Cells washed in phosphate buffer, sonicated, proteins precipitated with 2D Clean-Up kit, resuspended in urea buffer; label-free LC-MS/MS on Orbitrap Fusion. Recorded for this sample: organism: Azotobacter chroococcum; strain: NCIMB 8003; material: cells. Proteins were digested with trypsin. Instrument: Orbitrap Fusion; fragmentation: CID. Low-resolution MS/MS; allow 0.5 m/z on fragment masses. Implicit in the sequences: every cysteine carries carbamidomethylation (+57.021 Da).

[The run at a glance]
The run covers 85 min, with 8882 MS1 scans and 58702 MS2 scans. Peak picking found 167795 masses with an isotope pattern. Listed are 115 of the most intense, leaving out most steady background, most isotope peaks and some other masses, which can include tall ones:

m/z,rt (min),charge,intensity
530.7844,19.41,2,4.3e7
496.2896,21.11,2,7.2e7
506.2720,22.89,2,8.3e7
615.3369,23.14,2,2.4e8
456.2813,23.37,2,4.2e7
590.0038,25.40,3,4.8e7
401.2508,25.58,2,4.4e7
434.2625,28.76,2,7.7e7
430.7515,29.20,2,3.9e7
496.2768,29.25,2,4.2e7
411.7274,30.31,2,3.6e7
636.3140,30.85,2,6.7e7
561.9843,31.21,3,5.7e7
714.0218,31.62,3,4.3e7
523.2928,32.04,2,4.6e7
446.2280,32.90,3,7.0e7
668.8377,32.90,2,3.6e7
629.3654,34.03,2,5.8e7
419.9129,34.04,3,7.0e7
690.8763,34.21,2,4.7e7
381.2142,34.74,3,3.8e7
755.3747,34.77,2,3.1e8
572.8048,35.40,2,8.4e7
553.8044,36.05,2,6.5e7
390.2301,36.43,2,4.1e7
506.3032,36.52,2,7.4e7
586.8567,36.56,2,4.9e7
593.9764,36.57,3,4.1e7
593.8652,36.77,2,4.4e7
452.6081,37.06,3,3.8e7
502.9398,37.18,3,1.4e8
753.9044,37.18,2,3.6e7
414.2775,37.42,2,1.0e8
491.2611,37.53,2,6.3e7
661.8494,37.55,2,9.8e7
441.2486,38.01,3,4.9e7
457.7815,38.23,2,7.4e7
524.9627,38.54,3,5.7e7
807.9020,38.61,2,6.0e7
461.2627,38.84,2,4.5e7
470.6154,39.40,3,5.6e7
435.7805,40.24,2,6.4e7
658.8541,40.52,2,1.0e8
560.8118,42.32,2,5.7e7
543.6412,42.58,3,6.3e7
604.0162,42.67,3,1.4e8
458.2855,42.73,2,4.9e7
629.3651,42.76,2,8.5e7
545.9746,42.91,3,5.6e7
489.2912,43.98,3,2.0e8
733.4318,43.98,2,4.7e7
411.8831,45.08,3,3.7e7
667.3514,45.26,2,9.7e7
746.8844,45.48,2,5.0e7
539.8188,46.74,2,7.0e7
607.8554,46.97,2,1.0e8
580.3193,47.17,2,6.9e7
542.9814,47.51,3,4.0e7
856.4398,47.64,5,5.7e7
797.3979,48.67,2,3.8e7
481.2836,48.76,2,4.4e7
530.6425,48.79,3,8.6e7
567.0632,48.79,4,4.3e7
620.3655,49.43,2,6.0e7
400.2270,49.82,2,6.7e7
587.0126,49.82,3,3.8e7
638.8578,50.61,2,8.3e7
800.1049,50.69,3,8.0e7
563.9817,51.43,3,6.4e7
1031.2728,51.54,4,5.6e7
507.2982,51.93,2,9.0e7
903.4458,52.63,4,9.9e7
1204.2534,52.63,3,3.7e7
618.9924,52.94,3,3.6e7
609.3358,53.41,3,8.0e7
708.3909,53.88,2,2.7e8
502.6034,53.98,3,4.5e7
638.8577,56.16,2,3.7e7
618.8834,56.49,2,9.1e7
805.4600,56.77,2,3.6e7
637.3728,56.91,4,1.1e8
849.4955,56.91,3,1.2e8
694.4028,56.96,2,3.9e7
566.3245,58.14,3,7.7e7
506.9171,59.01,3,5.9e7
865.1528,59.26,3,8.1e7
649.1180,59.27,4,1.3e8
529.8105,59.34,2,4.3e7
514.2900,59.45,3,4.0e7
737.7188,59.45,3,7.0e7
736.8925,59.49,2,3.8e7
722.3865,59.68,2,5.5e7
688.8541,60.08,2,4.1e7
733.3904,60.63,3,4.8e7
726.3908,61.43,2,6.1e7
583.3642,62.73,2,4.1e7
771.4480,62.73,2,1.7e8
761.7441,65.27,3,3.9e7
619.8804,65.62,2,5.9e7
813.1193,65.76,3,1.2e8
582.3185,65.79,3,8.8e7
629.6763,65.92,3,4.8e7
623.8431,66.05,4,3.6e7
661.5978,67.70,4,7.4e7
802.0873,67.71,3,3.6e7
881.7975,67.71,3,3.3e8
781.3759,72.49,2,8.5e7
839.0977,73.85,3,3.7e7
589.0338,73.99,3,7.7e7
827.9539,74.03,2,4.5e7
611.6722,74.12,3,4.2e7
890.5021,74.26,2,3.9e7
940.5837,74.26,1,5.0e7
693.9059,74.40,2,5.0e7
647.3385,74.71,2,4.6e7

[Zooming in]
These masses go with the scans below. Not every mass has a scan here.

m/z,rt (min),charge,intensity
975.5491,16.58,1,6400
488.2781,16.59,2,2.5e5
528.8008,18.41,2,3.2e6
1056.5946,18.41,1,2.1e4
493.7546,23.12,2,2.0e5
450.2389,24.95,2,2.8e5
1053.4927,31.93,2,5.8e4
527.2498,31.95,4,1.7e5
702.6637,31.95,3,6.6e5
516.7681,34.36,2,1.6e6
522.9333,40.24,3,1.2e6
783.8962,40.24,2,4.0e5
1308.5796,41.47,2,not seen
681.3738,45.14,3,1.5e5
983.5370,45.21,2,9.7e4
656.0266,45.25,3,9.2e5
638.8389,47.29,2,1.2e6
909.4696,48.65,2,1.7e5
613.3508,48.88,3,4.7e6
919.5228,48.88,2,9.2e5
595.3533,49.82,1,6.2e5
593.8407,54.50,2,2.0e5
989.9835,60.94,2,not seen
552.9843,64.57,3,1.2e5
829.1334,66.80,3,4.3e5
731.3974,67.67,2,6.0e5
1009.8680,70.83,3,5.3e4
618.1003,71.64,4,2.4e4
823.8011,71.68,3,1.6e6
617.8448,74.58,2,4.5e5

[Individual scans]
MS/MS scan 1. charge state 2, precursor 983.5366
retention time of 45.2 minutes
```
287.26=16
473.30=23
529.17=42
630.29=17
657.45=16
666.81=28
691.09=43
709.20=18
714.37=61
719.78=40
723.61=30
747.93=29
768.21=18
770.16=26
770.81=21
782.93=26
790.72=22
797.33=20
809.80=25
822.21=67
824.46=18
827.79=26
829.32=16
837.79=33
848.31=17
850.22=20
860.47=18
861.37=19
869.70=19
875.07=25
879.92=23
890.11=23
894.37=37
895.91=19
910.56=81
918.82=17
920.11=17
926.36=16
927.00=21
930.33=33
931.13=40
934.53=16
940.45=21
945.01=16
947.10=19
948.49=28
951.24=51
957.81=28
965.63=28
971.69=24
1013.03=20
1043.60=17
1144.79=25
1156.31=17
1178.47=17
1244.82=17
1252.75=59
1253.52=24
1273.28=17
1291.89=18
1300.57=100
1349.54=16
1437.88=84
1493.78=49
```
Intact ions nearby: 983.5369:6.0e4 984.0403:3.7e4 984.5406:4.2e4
Peptide candidates:
1. YEVHHGVTITDGAIIAAAK	firm
Assignments:
m/z 473.30: y5
m/z 529.17: b4
m/z 657.45: y7
m/z 691.09: b13 2+
m/z 714.37: y8
m/z 719.78: y15 2+
m/z 822.21: b7
m/z 829.32: y9
m/z 837.79: y17 2+
m/z 875.07: b17 2+
m/z 910.56: b18 2+
m/z 930.33: y10
m/z 1043.60: y11
m/z 1144.79: y12
m/z 1252.75: b11
m/z 1300.57: y14
m/z 1437.88: y15
m/z 1493.78: b14

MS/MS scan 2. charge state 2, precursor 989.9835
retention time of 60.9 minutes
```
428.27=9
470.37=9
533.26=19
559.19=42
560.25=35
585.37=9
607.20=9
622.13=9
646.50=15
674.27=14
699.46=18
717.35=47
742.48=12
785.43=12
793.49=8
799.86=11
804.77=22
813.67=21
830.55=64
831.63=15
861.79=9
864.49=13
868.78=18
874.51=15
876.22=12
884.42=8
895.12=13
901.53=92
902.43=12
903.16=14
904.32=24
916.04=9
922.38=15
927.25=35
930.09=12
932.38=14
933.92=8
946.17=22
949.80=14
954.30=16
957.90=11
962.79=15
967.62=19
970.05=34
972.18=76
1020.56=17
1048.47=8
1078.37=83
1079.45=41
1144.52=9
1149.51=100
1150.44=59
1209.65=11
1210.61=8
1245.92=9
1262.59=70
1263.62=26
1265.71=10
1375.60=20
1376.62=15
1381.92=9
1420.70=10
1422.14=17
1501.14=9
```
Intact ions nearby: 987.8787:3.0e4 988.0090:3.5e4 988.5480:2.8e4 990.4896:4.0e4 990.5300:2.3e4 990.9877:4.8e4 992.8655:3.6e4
Peptide candidates:
1. AAGYQLLIASSDDDPASER	good
Assignments:
m/z 559.19: y5
m/z 674.27: y6
m/z 717.35: b7
m/z 830.55: b8
m/z 831.63: b8 isotope
m/z 884.42: b9-NH3
m/z 901.53: b9
m/z 902.43: b9 isotope
m/z 904.32: y8
m/z 1078.37: y10
m/z 1079.45: y10 isotope
m/z 1149.51: y11
m/z 1150.44: y11 isotope
m/z 1262.59: y12
m/z 1263.62: y12 isotope
m/z 1375.60: y13
m/z 1376.62: y13 isotope
m/z 1420.70: b14

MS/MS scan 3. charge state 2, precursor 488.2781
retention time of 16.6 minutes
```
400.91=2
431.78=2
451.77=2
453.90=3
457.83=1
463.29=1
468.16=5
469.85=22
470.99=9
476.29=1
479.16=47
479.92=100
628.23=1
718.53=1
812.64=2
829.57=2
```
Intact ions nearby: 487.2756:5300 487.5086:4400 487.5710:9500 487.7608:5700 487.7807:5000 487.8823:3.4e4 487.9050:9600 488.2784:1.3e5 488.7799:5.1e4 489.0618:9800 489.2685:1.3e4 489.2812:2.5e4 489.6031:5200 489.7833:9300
Peptide candidates:
1. QEIHHLAK	good
Assignments:
m/z 468.16: y4
m/z 479.16: precursor-H2O 2+

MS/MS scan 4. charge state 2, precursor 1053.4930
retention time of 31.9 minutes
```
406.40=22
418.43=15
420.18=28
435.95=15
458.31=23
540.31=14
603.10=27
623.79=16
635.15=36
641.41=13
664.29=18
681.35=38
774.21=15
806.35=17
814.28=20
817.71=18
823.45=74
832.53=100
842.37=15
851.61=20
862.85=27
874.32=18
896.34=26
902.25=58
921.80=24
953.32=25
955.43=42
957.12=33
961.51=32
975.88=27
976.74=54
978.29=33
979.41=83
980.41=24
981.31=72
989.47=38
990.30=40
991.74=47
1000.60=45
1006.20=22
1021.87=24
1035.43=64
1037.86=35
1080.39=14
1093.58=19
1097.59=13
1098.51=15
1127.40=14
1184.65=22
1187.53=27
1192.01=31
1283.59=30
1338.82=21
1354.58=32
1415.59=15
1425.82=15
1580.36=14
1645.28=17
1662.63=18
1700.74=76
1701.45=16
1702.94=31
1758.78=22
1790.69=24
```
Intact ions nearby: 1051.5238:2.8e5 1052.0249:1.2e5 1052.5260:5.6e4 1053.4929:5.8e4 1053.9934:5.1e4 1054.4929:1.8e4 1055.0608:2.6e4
Peptide candidates:
1. GKLQCANFAHGVAACDGSDK	good
Assignments:
m/z 406.40: y4
m/z 641.41: b6-NH3
m/z 664.29: y6-NH3
m/z 681.35: y6
m/z 806.35: y8-NH3
m/z 823.45: y8
m/z 902.25: b8-NH3
m/z 979.41: y10
m/z 980.41: y10 isotope
m/z 990.30: b9
m/z 1098.51: y11-H2O
m/z 1127.40: b10
m/z 1184.65: b11
m/z 1187.53: y12
m/z 1283.59: b12
m/z 1354.58: b13
m/z 1425.82: b14
m/z 1662.63: y16-NH3
m/z 1700.74: b16
m/z 1790.69: y17-NH3

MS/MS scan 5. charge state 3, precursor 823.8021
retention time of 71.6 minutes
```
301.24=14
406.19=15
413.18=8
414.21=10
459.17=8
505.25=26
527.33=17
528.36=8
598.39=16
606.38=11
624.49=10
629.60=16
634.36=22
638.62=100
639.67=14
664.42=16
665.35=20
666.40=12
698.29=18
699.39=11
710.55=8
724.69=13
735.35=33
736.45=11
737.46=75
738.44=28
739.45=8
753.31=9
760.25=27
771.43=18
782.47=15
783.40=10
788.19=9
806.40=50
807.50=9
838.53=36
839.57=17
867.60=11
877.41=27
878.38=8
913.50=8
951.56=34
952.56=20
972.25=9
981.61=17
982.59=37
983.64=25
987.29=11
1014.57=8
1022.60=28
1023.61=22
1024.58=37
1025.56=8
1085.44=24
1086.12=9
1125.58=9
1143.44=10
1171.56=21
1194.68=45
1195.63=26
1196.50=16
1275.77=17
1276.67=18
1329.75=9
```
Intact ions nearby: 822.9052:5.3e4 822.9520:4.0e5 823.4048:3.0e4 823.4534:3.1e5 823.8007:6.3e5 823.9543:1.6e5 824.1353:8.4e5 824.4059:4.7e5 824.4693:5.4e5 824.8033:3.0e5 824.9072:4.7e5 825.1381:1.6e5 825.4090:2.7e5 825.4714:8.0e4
Peptide candidates:
1. LAALKPGMPWEPGVALTPLPEPGK	good
Assignments:
m/z 301.24: y3
m/z 413.18: y4-NH3
m/z 527.33: y5
m/z 638.62: y13 2+
m/z 724.69: b14 2+
m/z 737.46: y7
m/z 738.44: y7 isotope
m/z 760.25: b15 2+
m/z 782.47: b8
m/z 783.40: b8 isotope
m/z 838.53: y8
m/z 839.57: y8 isotope
m/z 951.56: y9
m/z 952.56: y9 isotope
m/z 972.25: b19 2+
m/z 987.29: y19 2+
m/z 1022.60: y10
m/z 1023.61: y10 isotope
m/z 1085.44: b21 2+
m/z 1143.44: y22 2+
m/z 1194.68: b11
m/z 1195.63: b11 isotope
m/z 1275.77: y13

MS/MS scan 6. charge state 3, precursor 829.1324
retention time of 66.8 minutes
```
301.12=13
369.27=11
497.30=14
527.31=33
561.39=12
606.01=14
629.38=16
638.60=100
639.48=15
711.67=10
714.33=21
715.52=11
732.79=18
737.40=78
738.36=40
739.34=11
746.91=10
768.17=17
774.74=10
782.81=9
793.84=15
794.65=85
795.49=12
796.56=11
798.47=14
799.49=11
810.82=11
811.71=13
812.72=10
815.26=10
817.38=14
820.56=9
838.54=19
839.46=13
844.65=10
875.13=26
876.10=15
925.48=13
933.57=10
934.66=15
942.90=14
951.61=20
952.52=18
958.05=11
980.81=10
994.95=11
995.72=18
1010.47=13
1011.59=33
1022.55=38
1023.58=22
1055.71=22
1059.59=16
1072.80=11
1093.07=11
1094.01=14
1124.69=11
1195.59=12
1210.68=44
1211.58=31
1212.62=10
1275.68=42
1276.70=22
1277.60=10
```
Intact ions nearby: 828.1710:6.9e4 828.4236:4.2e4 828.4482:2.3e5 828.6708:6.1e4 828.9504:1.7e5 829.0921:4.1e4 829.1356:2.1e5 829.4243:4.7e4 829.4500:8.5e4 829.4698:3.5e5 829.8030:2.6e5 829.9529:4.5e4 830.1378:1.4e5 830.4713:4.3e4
Against scan 5, this peptide measures about 15.99 Da heavier. The peaks in common include that scan's y3, y5, y7, y8, y9, y10, y13 and y13 2+. Moved by the same mass, divided by the ion's charge: scan 5's b8 to 798.47, b11 to 1210.68, b21 2+ to 1093.07, y19 2+ to 994.95.
Peptide candidates:
1. LAALKPGM(+15.99)PWEPGVALTPLPEPGK	good
2. LASLKPGMPWEPGVALTPLPEPGK	speculative
Another sequence also explains some of the peaks.
Assignments (top candidate):
m/z 301.12: y3
m/z 369.27: b4
m/z 497.30: b5
m/z 527.31: y5
m/z 561.39: y11 2+
m/z 606.01: b11 2+
m/z 638.60: y13 2+
m/z 737.40: y7
m/z 738.36: y7 isotope
m/z 768.17: b15 2+ or y22 3+
m/z 798.47: b8
m/z 838.54: y8
m/z 844.65: y16 2+
m/z 875.13: b17 2+
m/z 933.57: y9-H2O
m/z 951.61: y9
m/z 994.95: y19 2+
m/z 1022.55: y10
m/z 1023.58: y10 isotope
m/z 1093.07: b21 2+
m/z 1210.68: b11
m/z 1211.58: b11 isotope
m/z 1275.68: y13
m/z 1276.70: y13 isotope

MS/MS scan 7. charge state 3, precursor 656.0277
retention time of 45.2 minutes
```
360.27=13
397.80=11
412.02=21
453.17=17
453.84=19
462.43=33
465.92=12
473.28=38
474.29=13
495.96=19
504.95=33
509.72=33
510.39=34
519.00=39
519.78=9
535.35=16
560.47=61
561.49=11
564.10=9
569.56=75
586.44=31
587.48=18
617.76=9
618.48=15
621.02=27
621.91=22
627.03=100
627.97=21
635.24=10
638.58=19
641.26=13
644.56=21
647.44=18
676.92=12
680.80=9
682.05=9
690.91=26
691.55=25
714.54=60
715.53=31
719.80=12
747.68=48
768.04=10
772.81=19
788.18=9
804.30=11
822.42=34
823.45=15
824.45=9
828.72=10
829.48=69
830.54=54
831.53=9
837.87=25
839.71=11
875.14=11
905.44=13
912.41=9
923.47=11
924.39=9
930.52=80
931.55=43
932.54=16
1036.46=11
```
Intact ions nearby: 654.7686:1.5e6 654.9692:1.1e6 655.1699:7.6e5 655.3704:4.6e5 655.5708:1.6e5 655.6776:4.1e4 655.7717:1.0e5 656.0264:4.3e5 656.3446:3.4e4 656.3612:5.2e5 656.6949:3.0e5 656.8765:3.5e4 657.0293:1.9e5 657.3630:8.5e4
Same neutral mass as scan 1, at another charge and at about the same time. Shared peaks include that scan's b7, b13 2+, b17 2+, y5, y8, y9 and y10.
Peptide candidates:
1. YEVHHGVTITDGAIIAAAK	firm
Assignments:
m/z 360.27: y4
m/z 462.43: b8 2+
m/z 465.92: y10 2+
m/z 473.28: y5
m/z 474.29: y5 isotope
m/z 519.00: b9 2+
m/z 569.56: b10 2+
m/z 586.44: y6
m/z 627.03: b11 2+
m/z 690.91: b13 2+
m/z 714.54: y8
m/z 715.53: y8 isotope
m/z 747.68: b14 2+
m/z 788.18: y16 2+
m/z 822.42: b7
m/z 823.45: b7 isotope
m/z 829.48: y9
m/z 839.71: b16 2+
m/z 875.14: b17 2+
m/z 905.44: b8-H2O
m/z 923.47: b8
m/z 930.52: y10
m/z 931.55: y10 isotope
m/z 1036.46: b9

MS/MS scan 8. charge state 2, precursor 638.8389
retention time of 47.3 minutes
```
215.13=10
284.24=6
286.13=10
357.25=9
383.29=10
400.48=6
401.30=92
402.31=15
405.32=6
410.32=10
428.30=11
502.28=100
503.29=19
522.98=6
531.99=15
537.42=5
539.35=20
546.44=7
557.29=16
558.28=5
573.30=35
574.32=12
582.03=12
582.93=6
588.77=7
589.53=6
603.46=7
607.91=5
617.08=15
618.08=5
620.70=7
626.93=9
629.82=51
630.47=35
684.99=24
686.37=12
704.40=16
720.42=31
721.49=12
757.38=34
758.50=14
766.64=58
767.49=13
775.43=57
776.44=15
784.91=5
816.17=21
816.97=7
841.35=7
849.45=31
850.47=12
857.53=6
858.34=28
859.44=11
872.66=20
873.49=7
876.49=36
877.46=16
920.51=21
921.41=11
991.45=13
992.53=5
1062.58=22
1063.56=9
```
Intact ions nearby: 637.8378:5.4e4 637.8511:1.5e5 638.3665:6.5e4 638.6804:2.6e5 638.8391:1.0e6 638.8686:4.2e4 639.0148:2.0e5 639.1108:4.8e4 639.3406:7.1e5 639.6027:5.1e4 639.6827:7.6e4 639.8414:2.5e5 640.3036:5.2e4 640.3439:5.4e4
Peptide candidates:
1. TLAAAEFATPER	firm
Assignments:
m/z 215.13: b2
m/z 286.13: b3
m/z 357.25: b4
m/z 383.29: y3-H2O
m/z 401.30: y3
m/z 402.31: y3 isotope
m/z 410.32: b5-H2O
m/z 428.30: b5
m/z 502.28: y4
m/z 503.29: y4 isotope
m/z 522.98: y10-H2O 2+
m/z 531.99: y10 2+
m/z 539.35: b6-H2O
m/z 557.29: b6
m/z 558.28: b6 isotope
m/z 573.30: y5
m/z 574.32: y5 isotope
m/z 629.82: precursor-H2O 2+
m/z 686.37: b7-H2O
m/z 704.40: b7
m/z 720.42: y6
m/z 721.49: y6 isotope
m/z 757.38: b8-H2O
m/z 758.50: b8-H2O isotope
m/z 775.43: b8
m/z 776.44: b8 isotope
m/z 849.45: y7
m/z 850.47: y7 isotope
m/z 876.49: b9
m/z 877.46: b9 isotope
m/z 920.51: y8
m/z 921.41: y8 isotope
m/z 991.45: y9
m/z 992.53: y9 isotope
m/z 1062.58: y10
m/z 1063.56: y10 isotope

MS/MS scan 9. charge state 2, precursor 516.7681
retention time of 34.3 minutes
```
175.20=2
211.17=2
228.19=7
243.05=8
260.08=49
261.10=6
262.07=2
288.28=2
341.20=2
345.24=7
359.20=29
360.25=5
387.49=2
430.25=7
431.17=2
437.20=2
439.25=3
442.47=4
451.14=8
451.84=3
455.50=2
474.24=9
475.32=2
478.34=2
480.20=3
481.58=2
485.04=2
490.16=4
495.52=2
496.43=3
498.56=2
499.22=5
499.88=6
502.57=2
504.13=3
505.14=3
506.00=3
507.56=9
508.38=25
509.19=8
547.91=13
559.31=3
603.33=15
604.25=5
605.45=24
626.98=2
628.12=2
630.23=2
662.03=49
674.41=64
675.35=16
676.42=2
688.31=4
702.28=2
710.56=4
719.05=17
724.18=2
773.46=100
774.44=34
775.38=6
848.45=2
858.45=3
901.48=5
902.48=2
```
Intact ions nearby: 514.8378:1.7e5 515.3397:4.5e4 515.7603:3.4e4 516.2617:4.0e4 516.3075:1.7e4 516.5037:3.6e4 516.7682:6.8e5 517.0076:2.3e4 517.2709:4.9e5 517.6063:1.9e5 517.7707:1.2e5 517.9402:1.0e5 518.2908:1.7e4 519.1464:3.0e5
Peptide candidates:
1. MQVAEEGIR	firm
Assignments:
m/z 175.20: y1
m/z 243.05: b2-NH3
m/z 260.08: b2
m/z 288.28: y2
m/z 341.20: b3-H2O
m/z 345.24: y3
m/z 359.20: b3
m/z 360.25: b3 isotope
m/z 430.25: b4
m/z 431.17: b4 isotope
m/z 451.14: y8 2+
m/z 474.24: y4
m/z 475.32: y4 isotope
m/z 507.56: precursor-H2O 2+
m/z 559.31: b5
m/z 603.33: y5
m/z 604.25: y5 isotope
m/z 674.41: y6
m/z 675.35: y6 isotope
m/z 688.31: b6
m/z 773.46: y7
m/z 774.44: y7 isotope
m/z 858.45: b8
m/z 901.48: y8
m/z 902.48: y8 isotope

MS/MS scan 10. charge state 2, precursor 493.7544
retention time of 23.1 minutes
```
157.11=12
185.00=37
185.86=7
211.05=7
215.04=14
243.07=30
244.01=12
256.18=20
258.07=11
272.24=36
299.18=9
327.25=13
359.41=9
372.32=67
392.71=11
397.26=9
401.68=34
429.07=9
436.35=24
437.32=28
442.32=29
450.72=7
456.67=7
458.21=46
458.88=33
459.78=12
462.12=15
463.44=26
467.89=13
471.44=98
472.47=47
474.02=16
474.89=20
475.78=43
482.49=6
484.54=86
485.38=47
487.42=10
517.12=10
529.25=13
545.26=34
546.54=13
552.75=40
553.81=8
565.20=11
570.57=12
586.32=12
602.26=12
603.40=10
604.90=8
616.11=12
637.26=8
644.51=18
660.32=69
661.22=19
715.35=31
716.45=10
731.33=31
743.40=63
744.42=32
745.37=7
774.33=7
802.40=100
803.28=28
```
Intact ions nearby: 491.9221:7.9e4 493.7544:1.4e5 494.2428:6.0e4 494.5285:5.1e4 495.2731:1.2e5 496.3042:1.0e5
Peptide candidates:
1. LAAADSGEPR	firm
Assignments:
m/z 157.11: y1-H2O or a2
m/z 256.18: b3
m/z 272.24: y2
m/z 299.18: a4
m/z 327.25: b4
m/z 401.68: y8 2+
m/z 437.32: y9 2+
m/z 442.32: b5
m/z 458.21: y4
m/z 484.54: precursor-H2O 2+
m/z 529.25: b6
m/z 545.26: y5
m/z 586.32: b7
m/z 660.32: y6
m/z 661.22: y6 isotope
m/z 715.35: b8
m/z 716.45: b8 isotope
m/z 731.33: y7
m/z 802.40: y8
m/z 803.28: y8 isotope

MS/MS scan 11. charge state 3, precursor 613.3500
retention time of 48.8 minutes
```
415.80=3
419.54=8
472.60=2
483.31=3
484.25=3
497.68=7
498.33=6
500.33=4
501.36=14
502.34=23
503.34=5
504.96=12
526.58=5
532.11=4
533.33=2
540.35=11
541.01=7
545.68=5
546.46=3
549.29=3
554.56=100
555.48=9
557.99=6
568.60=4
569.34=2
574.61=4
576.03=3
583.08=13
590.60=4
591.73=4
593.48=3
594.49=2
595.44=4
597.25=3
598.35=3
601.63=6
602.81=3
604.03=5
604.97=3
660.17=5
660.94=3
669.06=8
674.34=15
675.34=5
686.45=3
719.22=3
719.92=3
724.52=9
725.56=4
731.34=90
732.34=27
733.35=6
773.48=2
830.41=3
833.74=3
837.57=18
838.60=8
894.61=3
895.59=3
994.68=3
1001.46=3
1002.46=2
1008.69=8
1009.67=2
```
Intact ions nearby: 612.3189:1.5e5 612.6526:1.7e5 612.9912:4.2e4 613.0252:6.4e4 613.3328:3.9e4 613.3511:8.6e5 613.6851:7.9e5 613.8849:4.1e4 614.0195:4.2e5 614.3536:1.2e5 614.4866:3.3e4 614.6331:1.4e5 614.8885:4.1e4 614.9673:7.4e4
Peptide candidates:
1. GVNKVILIGNVGGDPETR	firm
Assignments:
m/z 419.54: b8 2+
m/z 484.25: y4-H2O
m/z 498.33: b5
m/z 501.36: y10 2+
m/z 502.34: y4
m/z 503.34: y4 isotope
m/z 504.96: b10 2+
m/z 554.56: b11 2+
m/z 583.08: b12 2+
m/z 669.06: b14 2+
m/z 674.34: y6
m/z 675.34: y6 isotope
m/z 724.52: b7
m/z 725.56: b7 isotope
m/z 731.34: y7
m/z 732.34: y7 isotope
m/z 830.41: y8
m/z 837.57: b8
m/z 838.60: b8 isotope
m/z 894.61: b9
m/z 1001.46: y10
m/z 1002.46: y10 isotope
m/z 1008.69: b10
m/z 1009.67: b10 isotope

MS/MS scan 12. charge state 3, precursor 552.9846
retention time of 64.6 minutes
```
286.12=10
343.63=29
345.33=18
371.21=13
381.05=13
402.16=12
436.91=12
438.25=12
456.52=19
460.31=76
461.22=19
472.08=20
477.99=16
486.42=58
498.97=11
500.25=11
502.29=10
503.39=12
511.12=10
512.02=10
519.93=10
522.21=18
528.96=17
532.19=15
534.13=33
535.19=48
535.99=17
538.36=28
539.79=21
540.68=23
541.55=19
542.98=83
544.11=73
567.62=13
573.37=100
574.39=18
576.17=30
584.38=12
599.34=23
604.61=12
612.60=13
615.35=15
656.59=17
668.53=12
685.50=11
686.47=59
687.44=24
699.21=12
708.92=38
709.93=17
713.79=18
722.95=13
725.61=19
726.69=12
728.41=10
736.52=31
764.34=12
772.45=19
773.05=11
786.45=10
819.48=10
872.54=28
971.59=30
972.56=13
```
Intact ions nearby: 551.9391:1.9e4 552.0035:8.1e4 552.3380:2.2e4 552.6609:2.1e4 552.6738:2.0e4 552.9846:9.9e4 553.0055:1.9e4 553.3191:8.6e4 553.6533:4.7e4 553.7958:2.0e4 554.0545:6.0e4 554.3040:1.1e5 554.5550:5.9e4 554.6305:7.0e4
Peptide candidates:
1. LDKGETDLVLIDLGR	firm
Assignments:
m/z 345.33: y3
m/z 436.91: b8 2+
m/z 460.31: y4
m/z 461.22: y4 isotope
m/z 486.42: b9 2+
m/z 542.98: b10 2+
m/z 573.37: y5
m/z 574.39: y5 isotope
m/z 599.34: b11 2+
m/z 686.47: y6
m/z 687.44: y6 isotope
m/z 772.45: y14 2+
m/z 872.54: b8
m/z 971.59: b9
m/z 972.56: b9 isotope

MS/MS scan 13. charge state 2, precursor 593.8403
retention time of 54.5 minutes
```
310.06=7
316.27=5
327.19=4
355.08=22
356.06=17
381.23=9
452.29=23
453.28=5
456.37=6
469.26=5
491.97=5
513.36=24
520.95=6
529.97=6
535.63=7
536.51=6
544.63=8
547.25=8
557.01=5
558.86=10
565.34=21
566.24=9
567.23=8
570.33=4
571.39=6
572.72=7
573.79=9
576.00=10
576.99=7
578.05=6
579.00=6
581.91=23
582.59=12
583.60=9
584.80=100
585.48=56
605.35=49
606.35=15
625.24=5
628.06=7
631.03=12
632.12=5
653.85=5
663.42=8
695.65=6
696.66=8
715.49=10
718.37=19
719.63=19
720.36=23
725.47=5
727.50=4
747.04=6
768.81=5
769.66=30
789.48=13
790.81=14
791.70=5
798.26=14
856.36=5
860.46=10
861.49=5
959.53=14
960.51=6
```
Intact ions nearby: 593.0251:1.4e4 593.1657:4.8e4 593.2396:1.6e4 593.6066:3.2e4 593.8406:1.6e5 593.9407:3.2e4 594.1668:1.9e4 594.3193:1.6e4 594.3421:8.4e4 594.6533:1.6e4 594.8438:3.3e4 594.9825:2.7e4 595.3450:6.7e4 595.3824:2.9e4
Peptide candidates:
1. QVVAALPEGFR	firm
Assignments:
m/z 327.19: b3
m/z 381.23: b4-NH3
m/z 452.29: b5-NH3
m/z 453.28: b5-NH3 isotope
m/z 469.26: b5
m/z 565.34: b6-NH3
m/z 566.24: b6-NH3 isotope
m/z 584.80: precursor-H2O 2+
m/z 605.35: y5
m/z 606.35: y5 isotope
m/z 718.37: y6
m/z 789.48: y7
m/z 860.46: y8
m/z 861.49: y8 isotope
m/z 959.53: y9
m/z 960.51: y9 isotope

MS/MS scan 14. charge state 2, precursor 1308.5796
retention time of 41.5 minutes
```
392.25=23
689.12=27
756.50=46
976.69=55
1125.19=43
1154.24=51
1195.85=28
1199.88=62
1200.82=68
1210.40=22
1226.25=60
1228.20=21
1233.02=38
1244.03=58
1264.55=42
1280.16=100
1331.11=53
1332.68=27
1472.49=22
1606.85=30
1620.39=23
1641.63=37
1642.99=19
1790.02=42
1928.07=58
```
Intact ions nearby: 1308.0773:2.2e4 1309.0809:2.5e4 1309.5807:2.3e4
Peptide candidates: unknown

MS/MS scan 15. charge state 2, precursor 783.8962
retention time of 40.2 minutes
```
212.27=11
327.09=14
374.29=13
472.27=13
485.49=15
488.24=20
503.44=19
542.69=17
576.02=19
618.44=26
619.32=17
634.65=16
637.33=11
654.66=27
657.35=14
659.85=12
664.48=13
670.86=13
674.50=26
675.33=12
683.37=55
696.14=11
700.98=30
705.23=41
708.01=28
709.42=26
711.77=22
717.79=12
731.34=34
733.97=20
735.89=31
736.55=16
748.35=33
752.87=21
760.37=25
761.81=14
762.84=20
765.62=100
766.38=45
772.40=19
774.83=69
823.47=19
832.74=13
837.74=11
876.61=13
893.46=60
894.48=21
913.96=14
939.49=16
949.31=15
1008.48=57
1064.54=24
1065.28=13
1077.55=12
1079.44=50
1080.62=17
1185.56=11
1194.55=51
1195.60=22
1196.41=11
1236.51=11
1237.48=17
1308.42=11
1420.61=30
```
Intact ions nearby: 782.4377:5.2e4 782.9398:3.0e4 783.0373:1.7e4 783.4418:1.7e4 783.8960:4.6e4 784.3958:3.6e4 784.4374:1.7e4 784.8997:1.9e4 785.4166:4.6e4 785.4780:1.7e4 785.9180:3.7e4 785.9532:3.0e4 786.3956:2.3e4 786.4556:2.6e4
Peptide candidates:
1. TGTLDADQFDEKVK	firm
Assignments:
m/z 374.29: y3
m/z 488.24: b5
m/z 503.44: y4
m/z 618.44: y5
m/z 654.66: y11 2+
m/z 705.23: y12 2+
m/z 748.35: y6-NH3
m/z 765.62: y6
m/z 774.83: precursor-H2O 2+
m/z 893.46: y7
m/z 894.48: y7 isotope
m/z 949.31: b9
m/z 1008.48: y8
m/z 1064.54: b10
m/z 1079.44: y9
m/z 1080.62: y9 isotope
m/z 1194.55: y10
m/z 1195.60: y10 isotope
m/z 1420.61: b13

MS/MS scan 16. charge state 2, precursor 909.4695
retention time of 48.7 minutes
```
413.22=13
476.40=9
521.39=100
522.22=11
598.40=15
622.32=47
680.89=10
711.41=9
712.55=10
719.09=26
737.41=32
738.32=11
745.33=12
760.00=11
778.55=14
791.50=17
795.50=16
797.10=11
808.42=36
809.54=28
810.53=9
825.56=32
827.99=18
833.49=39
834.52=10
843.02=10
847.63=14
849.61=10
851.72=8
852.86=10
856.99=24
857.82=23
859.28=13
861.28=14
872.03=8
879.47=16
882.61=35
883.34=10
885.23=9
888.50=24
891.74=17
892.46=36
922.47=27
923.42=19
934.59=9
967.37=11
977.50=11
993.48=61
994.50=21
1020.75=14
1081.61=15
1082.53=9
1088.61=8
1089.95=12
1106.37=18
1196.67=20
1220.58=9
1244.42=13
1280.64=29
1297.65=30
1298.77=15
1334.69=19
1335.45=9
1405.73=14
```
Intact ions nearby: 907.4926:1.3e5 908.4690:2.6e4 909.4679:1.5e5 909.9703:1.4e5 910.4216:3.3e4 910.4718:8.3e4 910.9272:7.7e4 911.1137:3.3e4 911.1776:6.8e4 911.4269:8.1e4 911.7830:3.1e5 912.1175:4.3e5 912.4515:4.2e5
Peptide candidates:
1. AEVLANNLANADTPNYK	tentative
2. AEVLANNIANADTPNYK	tentative
Leucine and isoleucine cannot be told apart here.
Assignments (top candidate):
m/z 413.22: b4
m/z 521.39: y4
m/z 522.22: y4 isotope
m/z 598.40: b6
m/z 622.32: y5
m/z 737.41: y6
m/z 738.32: y6 isotope
m/z 760.00: y14 2+
m/z 808.42: y7
m/z 825.56: b8
m/z 879.47: b9-NH3
m/z 922.47: y8
m/z 923.42: y8 isotope
m/z 993.48: y9
m/z 994.50: y9 isotope
m/z 1081.61: b11
m/z 1082.53: b11 isotope
m/z 1088.61: y10-H2O
m/z 1196.67: b12
m/z 1220.58: y11
m/z 1280.64: b13-NH3
m/z 1297.65: b13
m/z 1298.77: b13 isotope
m/z 1334.69: y12
m/z 1405.73: y13

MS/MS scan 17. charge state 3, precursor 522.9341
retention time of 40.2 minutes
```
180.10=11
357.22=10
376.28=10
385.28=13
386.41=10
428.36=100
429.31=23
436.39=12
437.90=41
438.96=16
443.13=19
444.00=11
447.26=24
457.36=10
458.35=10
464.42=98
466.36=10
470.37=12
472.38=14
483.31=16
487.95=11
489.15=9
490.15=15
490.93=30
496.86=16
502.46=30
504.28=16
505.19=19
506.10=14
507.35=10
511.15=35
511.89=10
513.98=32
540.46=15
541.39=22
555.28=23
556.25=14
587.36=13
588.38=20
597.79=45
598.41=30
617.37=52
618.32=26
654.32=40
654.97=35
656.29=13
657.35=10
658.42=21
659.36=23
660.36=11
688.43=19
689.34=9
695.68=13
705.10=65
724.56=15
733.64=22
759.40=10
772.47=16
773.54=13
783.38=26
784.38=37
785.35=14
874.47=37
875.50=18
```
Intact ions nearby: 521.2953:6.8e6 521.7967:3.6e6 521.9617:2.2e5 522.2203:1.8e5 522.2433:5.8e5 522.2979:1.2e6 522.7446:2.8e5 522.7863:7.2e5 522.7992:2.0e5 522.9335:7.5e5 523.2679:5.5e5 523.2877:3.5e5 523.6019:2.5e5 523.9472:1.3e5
Peptide candidates:
1. TGTLDADQFDEKVK	firm
Assignments:
m/z 357.22: y3-NH3
m/z 447.26: y7 2+
m/z 540.46: y9 2+
m/z 654.32: y11 2+
m/z 705.10: y12 2+
m/z 733.64: y13 2+

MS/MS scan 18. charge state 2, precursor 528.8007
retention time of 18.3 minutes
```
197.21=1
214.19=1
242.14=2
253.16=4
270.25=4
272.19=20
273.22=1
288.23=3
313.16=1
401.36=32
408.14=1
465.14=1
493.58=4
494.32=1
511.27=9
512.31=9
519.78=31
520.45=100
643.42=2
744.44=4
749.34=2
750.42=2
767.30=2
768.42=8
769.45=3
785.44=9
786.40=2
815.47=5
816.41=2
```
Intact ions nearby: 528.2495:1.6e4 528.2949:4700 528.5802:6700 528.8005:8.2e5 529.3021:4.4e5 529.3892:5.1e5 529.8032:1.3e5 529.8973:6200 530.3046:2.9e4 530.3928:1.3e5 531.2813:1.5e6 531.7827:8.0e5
Peptide candidates:
1. QLATGGKEPR	firm
Assignments:
m/z 214.19: a2
m/z 242.14: b2
m/z 272.19: y2
m/z 313.16: b3
m/z 401.36: y3
m/z 511.27: b6-NH3
m/z 512.31: y4-NH3
m/z 519.78: precursor-H2O 2+
m/z 643.42: y6
m/z 744.44: y7
m/z 768.42: b8-NH3
m/z 769.45: b8-NH3 isotope
m/z 785.44: b8
m/z 786.40: b8 isotope
m/z 815.47: y8
m/z 816.41: y8 isotope

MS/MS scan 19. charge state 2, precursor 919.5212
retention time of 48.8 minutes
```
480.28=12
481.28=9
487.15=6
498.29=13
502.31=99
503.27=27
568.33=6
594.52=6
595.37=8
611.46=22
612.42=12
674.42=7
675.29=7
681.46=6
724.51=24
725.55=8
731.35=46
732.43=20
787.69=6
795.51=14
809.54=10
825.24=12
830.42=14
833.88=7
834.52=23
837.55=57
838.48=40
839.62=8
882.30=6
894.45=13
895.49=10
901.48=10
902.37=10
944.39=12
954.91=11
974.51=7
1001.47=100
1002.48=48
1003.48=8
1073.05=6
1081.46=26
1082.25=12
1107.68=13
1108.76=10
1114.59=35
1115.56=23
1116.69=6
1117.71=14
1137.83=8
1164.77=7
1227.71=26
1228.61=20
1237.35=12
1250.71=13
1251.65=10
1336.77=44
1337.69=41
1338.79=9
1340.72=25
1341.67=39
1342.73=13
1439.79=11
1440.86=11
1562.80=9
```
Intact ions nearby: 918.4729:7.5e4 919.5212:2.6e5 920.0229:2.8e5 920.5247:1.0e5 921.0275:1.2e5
The same neutral mass as scan 11, in a different charge state and at about the same time. Recurring here: scan 11's b7, b8, b9, y4, y6, y7, y8 and y10.
Peptide candidates:
1. GVNKVILIGNVGGDPETR	firm
Assignments:
m/z 480.28: b5-H2O
m/z 498.29: b5
m/z 502.31: y4
m/z 503.27: y4 isotope
m/z 594.52: b6-NH3
m/z 611.46: b6
m/z 612.42: b6 isotope
m/z 674.42: y6
m/z 724.51: b7
m/z 725.55: b7 isotope
m/z 731.35: y7
m/z 732.43: y7 isotope
m/z 809.54: a8
m/z 830.42: y8
m/z 837.55: b8
m/z 894.45: b9
m/z 944.39: y9
m/z 1001.47: y10
m/z 1002.48: y10 isotope
m/z 1107.68: b11
m/z 1108.76: b11 isotope
m/z 1114.59: y11
m/z 1115.56: y11 isotope
m/z 1164.77: b12
m/z 1227.71: y12
m/z 1228.61: y12 isotope
m/z 1336.77: b14
m/z 1337.69: b14 isotope
m/z 1340.72: y13
m/z 1439.79: y14
m/z 1440.86: y14 isotope
m/z 1562.80: b16

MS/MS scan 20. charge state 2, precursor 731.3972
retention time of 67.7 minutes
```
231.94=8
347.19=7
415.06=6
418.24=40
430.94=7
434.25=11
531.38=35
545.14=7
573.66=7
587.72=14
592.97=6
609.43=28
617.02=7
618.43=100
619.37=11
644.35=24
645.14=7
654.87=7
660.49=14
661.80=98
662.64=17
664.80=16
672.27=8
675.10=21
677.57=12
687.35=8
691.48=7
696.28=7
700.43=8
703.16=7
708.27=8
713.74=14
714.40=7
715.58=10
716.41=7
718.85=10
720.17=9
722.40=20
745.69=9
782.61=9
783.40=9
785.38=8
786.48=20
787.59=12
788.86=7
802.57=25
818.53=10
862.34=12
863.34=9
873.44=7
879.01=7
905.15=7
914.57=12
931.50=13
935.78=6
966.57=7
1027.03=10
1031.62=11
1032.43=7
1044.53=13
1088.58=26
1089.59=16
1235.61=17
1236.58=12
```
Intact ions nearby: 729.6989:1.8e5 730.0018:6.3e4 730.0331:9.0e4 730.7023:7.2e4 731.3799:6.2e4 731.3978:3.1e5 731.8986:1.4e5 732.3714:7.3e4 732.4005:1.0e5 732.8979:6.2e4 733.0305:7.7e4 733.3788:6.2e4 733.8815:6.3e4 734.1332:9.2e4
Peptide candidates:
1. LLFGNDSALLADGR	firm
Assignments:
m/z 231.94: y2
m/z 347.19: y3
m/z 418.24: y4
m/z 531.38: y5
m/z 618.43: y12 2+
m/z 644.35: y6
m/z 660.49: b6
m/z 675.10: y13 2+
m/z 715.58: y7
m/z 722.40: precursor-H2O 2+
m/z 785.38: y8-NH3
m/z 802.57: y8
m/z 818.53: b8
m/z 914.57: b9-NH3
m/z 931.50: b9
m/z 1031.62: y10
m/z 1032.43: y10 isotope
m/z 1044.53: b10
m/z 1088.58: y11
m/z 1089.59: y11 isotope
m/z 1235.61: y12
m/z 1236.58: y12 isotope

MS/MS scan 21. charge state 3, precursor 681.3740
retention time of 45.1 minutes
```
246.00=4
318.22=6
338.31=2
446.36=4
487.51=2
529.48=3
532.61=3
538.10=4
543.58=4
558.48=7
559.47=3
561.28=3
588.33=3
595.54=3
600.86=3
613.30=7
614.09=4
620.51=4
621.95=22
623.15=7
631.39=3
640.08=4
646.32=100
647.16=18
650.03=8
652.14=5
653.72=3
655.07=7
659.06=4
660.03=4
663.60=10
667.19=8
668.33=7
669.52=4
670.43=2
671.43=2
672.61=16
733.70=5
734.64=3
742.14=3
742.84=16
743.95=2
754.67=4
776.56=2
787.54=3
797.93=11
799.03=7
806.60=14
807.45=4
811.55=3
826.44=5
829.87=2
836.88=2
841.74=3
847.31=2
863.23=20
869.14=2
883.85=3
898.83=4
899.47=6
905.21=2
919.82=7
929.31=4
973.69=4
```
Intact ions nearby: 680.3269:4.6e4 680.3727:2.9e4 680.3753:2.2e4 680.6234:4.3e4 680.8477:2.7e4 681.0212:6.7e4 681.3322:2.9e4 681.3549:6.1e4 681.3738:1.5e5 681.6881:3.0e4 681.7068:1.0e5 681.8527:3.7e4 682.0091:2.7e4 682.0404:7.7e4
Peptide candidates:
1. GFLLQQLPGDRQKDAEAR	firm
Assignments:
m/z 318.22: b3
m/z 446.36: y4
m/z 561.28: y5
m/z 621.95: y11 2+
m/z 742.84: y13 2+
m/z 806.60: y14 2+
m/z 863.23: y15 2+

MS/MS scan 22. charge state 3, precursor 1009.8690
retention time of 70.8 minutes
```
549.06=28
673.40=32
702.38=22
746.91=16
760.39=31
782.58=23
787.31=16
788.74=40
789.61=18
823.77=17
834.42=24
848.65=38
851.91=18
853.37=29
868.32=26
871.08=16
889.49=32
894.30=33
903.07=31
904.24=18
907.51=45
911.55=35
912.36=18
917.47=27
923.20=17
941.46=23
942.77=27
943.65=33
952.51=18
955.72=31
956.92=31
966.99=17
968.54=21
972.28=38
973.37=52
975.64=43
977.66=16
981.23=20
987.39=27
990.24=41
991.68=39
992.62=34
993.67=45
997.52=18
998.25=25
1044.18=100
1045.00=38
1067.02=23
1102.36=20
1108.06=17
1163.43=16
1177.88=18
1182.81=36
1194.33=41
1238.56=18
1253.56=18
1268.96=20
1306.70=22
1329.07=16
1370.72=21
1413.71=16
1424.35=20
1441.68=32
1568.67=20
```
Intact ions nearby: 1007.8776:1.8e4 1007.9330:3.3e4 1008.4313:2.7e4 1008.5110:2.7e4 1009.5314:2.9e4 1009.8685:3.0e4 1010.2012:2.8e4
Peptide candidates:
1. QVAELVNADPREIVWTSGATESDNLAIK isolated at M+1	good
Assignments:
m/z 673.40: y6
m/z 746.91: y14 2+
m/z 760.39: y7
m/z 851.91: b15-H2O 2+
m/z 853.37: y16 2+
m/z 889.49: y8
m/z 911.55: b16 2+
m/z 917.47: y17 2+
m/z 966.99: y27 3+
m/z 990.24: y9
m/z 1044.18: y19 2+
m/z 1177.88: b22 2+
m/z 1194.33: y22 2+
m/z 1306.70: y13

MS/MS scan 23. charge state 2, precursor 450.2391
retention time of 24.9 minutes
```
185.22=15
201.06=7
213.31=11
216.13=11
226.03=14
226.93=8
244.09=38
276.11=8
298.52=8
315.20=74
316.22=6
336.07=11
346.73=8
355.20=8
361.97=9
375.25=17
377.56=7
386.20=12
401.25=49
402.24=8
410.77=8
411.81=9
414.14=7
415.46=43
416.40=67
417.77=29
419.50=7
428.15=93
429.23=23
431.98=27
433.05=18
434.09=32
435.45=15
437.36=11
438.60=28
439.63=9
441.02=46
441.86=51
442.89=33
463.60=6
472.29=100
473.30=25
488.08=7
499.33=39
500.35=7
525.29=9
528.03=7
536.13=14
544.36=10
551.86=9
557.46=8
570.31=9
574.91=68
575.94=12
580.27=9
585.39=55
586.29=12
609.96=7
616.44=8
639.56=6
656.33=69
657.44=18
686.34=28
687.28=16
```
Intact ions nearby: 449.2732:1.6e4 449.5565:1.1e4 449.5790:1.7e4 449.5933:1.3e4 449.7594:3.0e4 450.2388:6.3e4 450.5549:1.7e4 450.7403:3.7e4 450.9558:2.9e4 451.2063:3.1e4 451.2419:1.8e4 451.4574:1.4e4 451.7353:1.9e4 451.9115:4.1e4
Peptide candidates:
1. NEALAPER	firm
Assignments:
m/z 216.13: a2
m/z 226.03: b2-H2O
m/z 244.09: b2
m/z 315.20: b3
m/z 401.25: y3
m/z 402.24: y3 isotope
m/z 428.15: b4
m/z 429.23: b4 isotope
m/z 441.02: precursor-H2O 2+
m/z 472.29: y4
m/z 473.30: y4 isotope
m/z 499.33: b5
m/z 500.35: b5 isotope
m/z 585.39: y5
m/z 586.29: y5 isotope
m/z 656.33: y6
m/z 657.44: y6 isotope

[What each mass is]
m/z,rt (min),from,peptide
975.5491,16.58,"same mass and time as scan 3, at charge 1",QEIHHLAK
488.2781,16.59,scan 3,QEIHHLAK
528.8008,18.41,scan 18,QLATGGKEPR
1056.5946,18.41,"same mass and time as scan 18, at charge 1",QLATGGKEPR
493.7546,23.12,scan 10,LAAADSGEPR
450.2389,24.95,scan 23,NEALAPER
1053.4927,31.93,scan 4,GKLQCANFAHGVAACDGSDK
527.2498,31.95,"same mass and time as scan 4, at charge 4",GKLQCANFAHGVAACDGSDK
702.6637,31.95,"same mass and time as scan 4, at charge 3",GKLQCANFAHGVAACDGSDK
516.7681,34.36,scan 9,MQVAEEGIR
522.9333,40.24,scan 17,TGTLDADQFDEKVK
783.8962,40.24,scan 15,TGTLDADQFDEKVK
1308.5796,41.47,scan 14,no label
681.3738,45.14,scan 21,GFLLQQLPGDRQKDAEAR
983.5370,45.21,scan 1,YEVHHGVTITDGAIIAAAK
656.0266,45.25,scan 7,YEVHHGVTITDGAIIAAAK
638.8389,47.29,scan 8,TLAAAEFATPER
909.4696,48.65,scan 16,AEVLANNLANADTPNYK (I or L uncertain)
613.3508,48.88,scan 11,GVNKVILIGNVGGDPETR
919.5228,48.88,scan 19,GVNKVILIGNVGGDPETR
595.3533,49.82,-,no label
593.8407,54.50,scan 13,QVVAALPEGFR
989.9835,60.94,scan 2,AAGYQLLIASSDDDPASER
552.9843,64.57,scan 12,LDKGETDLVLIDLGR
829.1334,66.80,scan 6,LAALKPGM(+15.99)PWEPGVALTPLPEPGK
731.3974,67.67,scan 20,LLFGNDSALLADGR
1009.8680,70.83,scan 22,QVAELVNADPREIVWTSGATESDNLAIK isolated at M+1
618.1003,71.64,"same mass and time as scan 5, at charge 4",LAALKPGMPWEPGVALTPLPEPGK
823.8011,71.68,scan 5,LAALKPGMPWEPGVALTPLPEPGK
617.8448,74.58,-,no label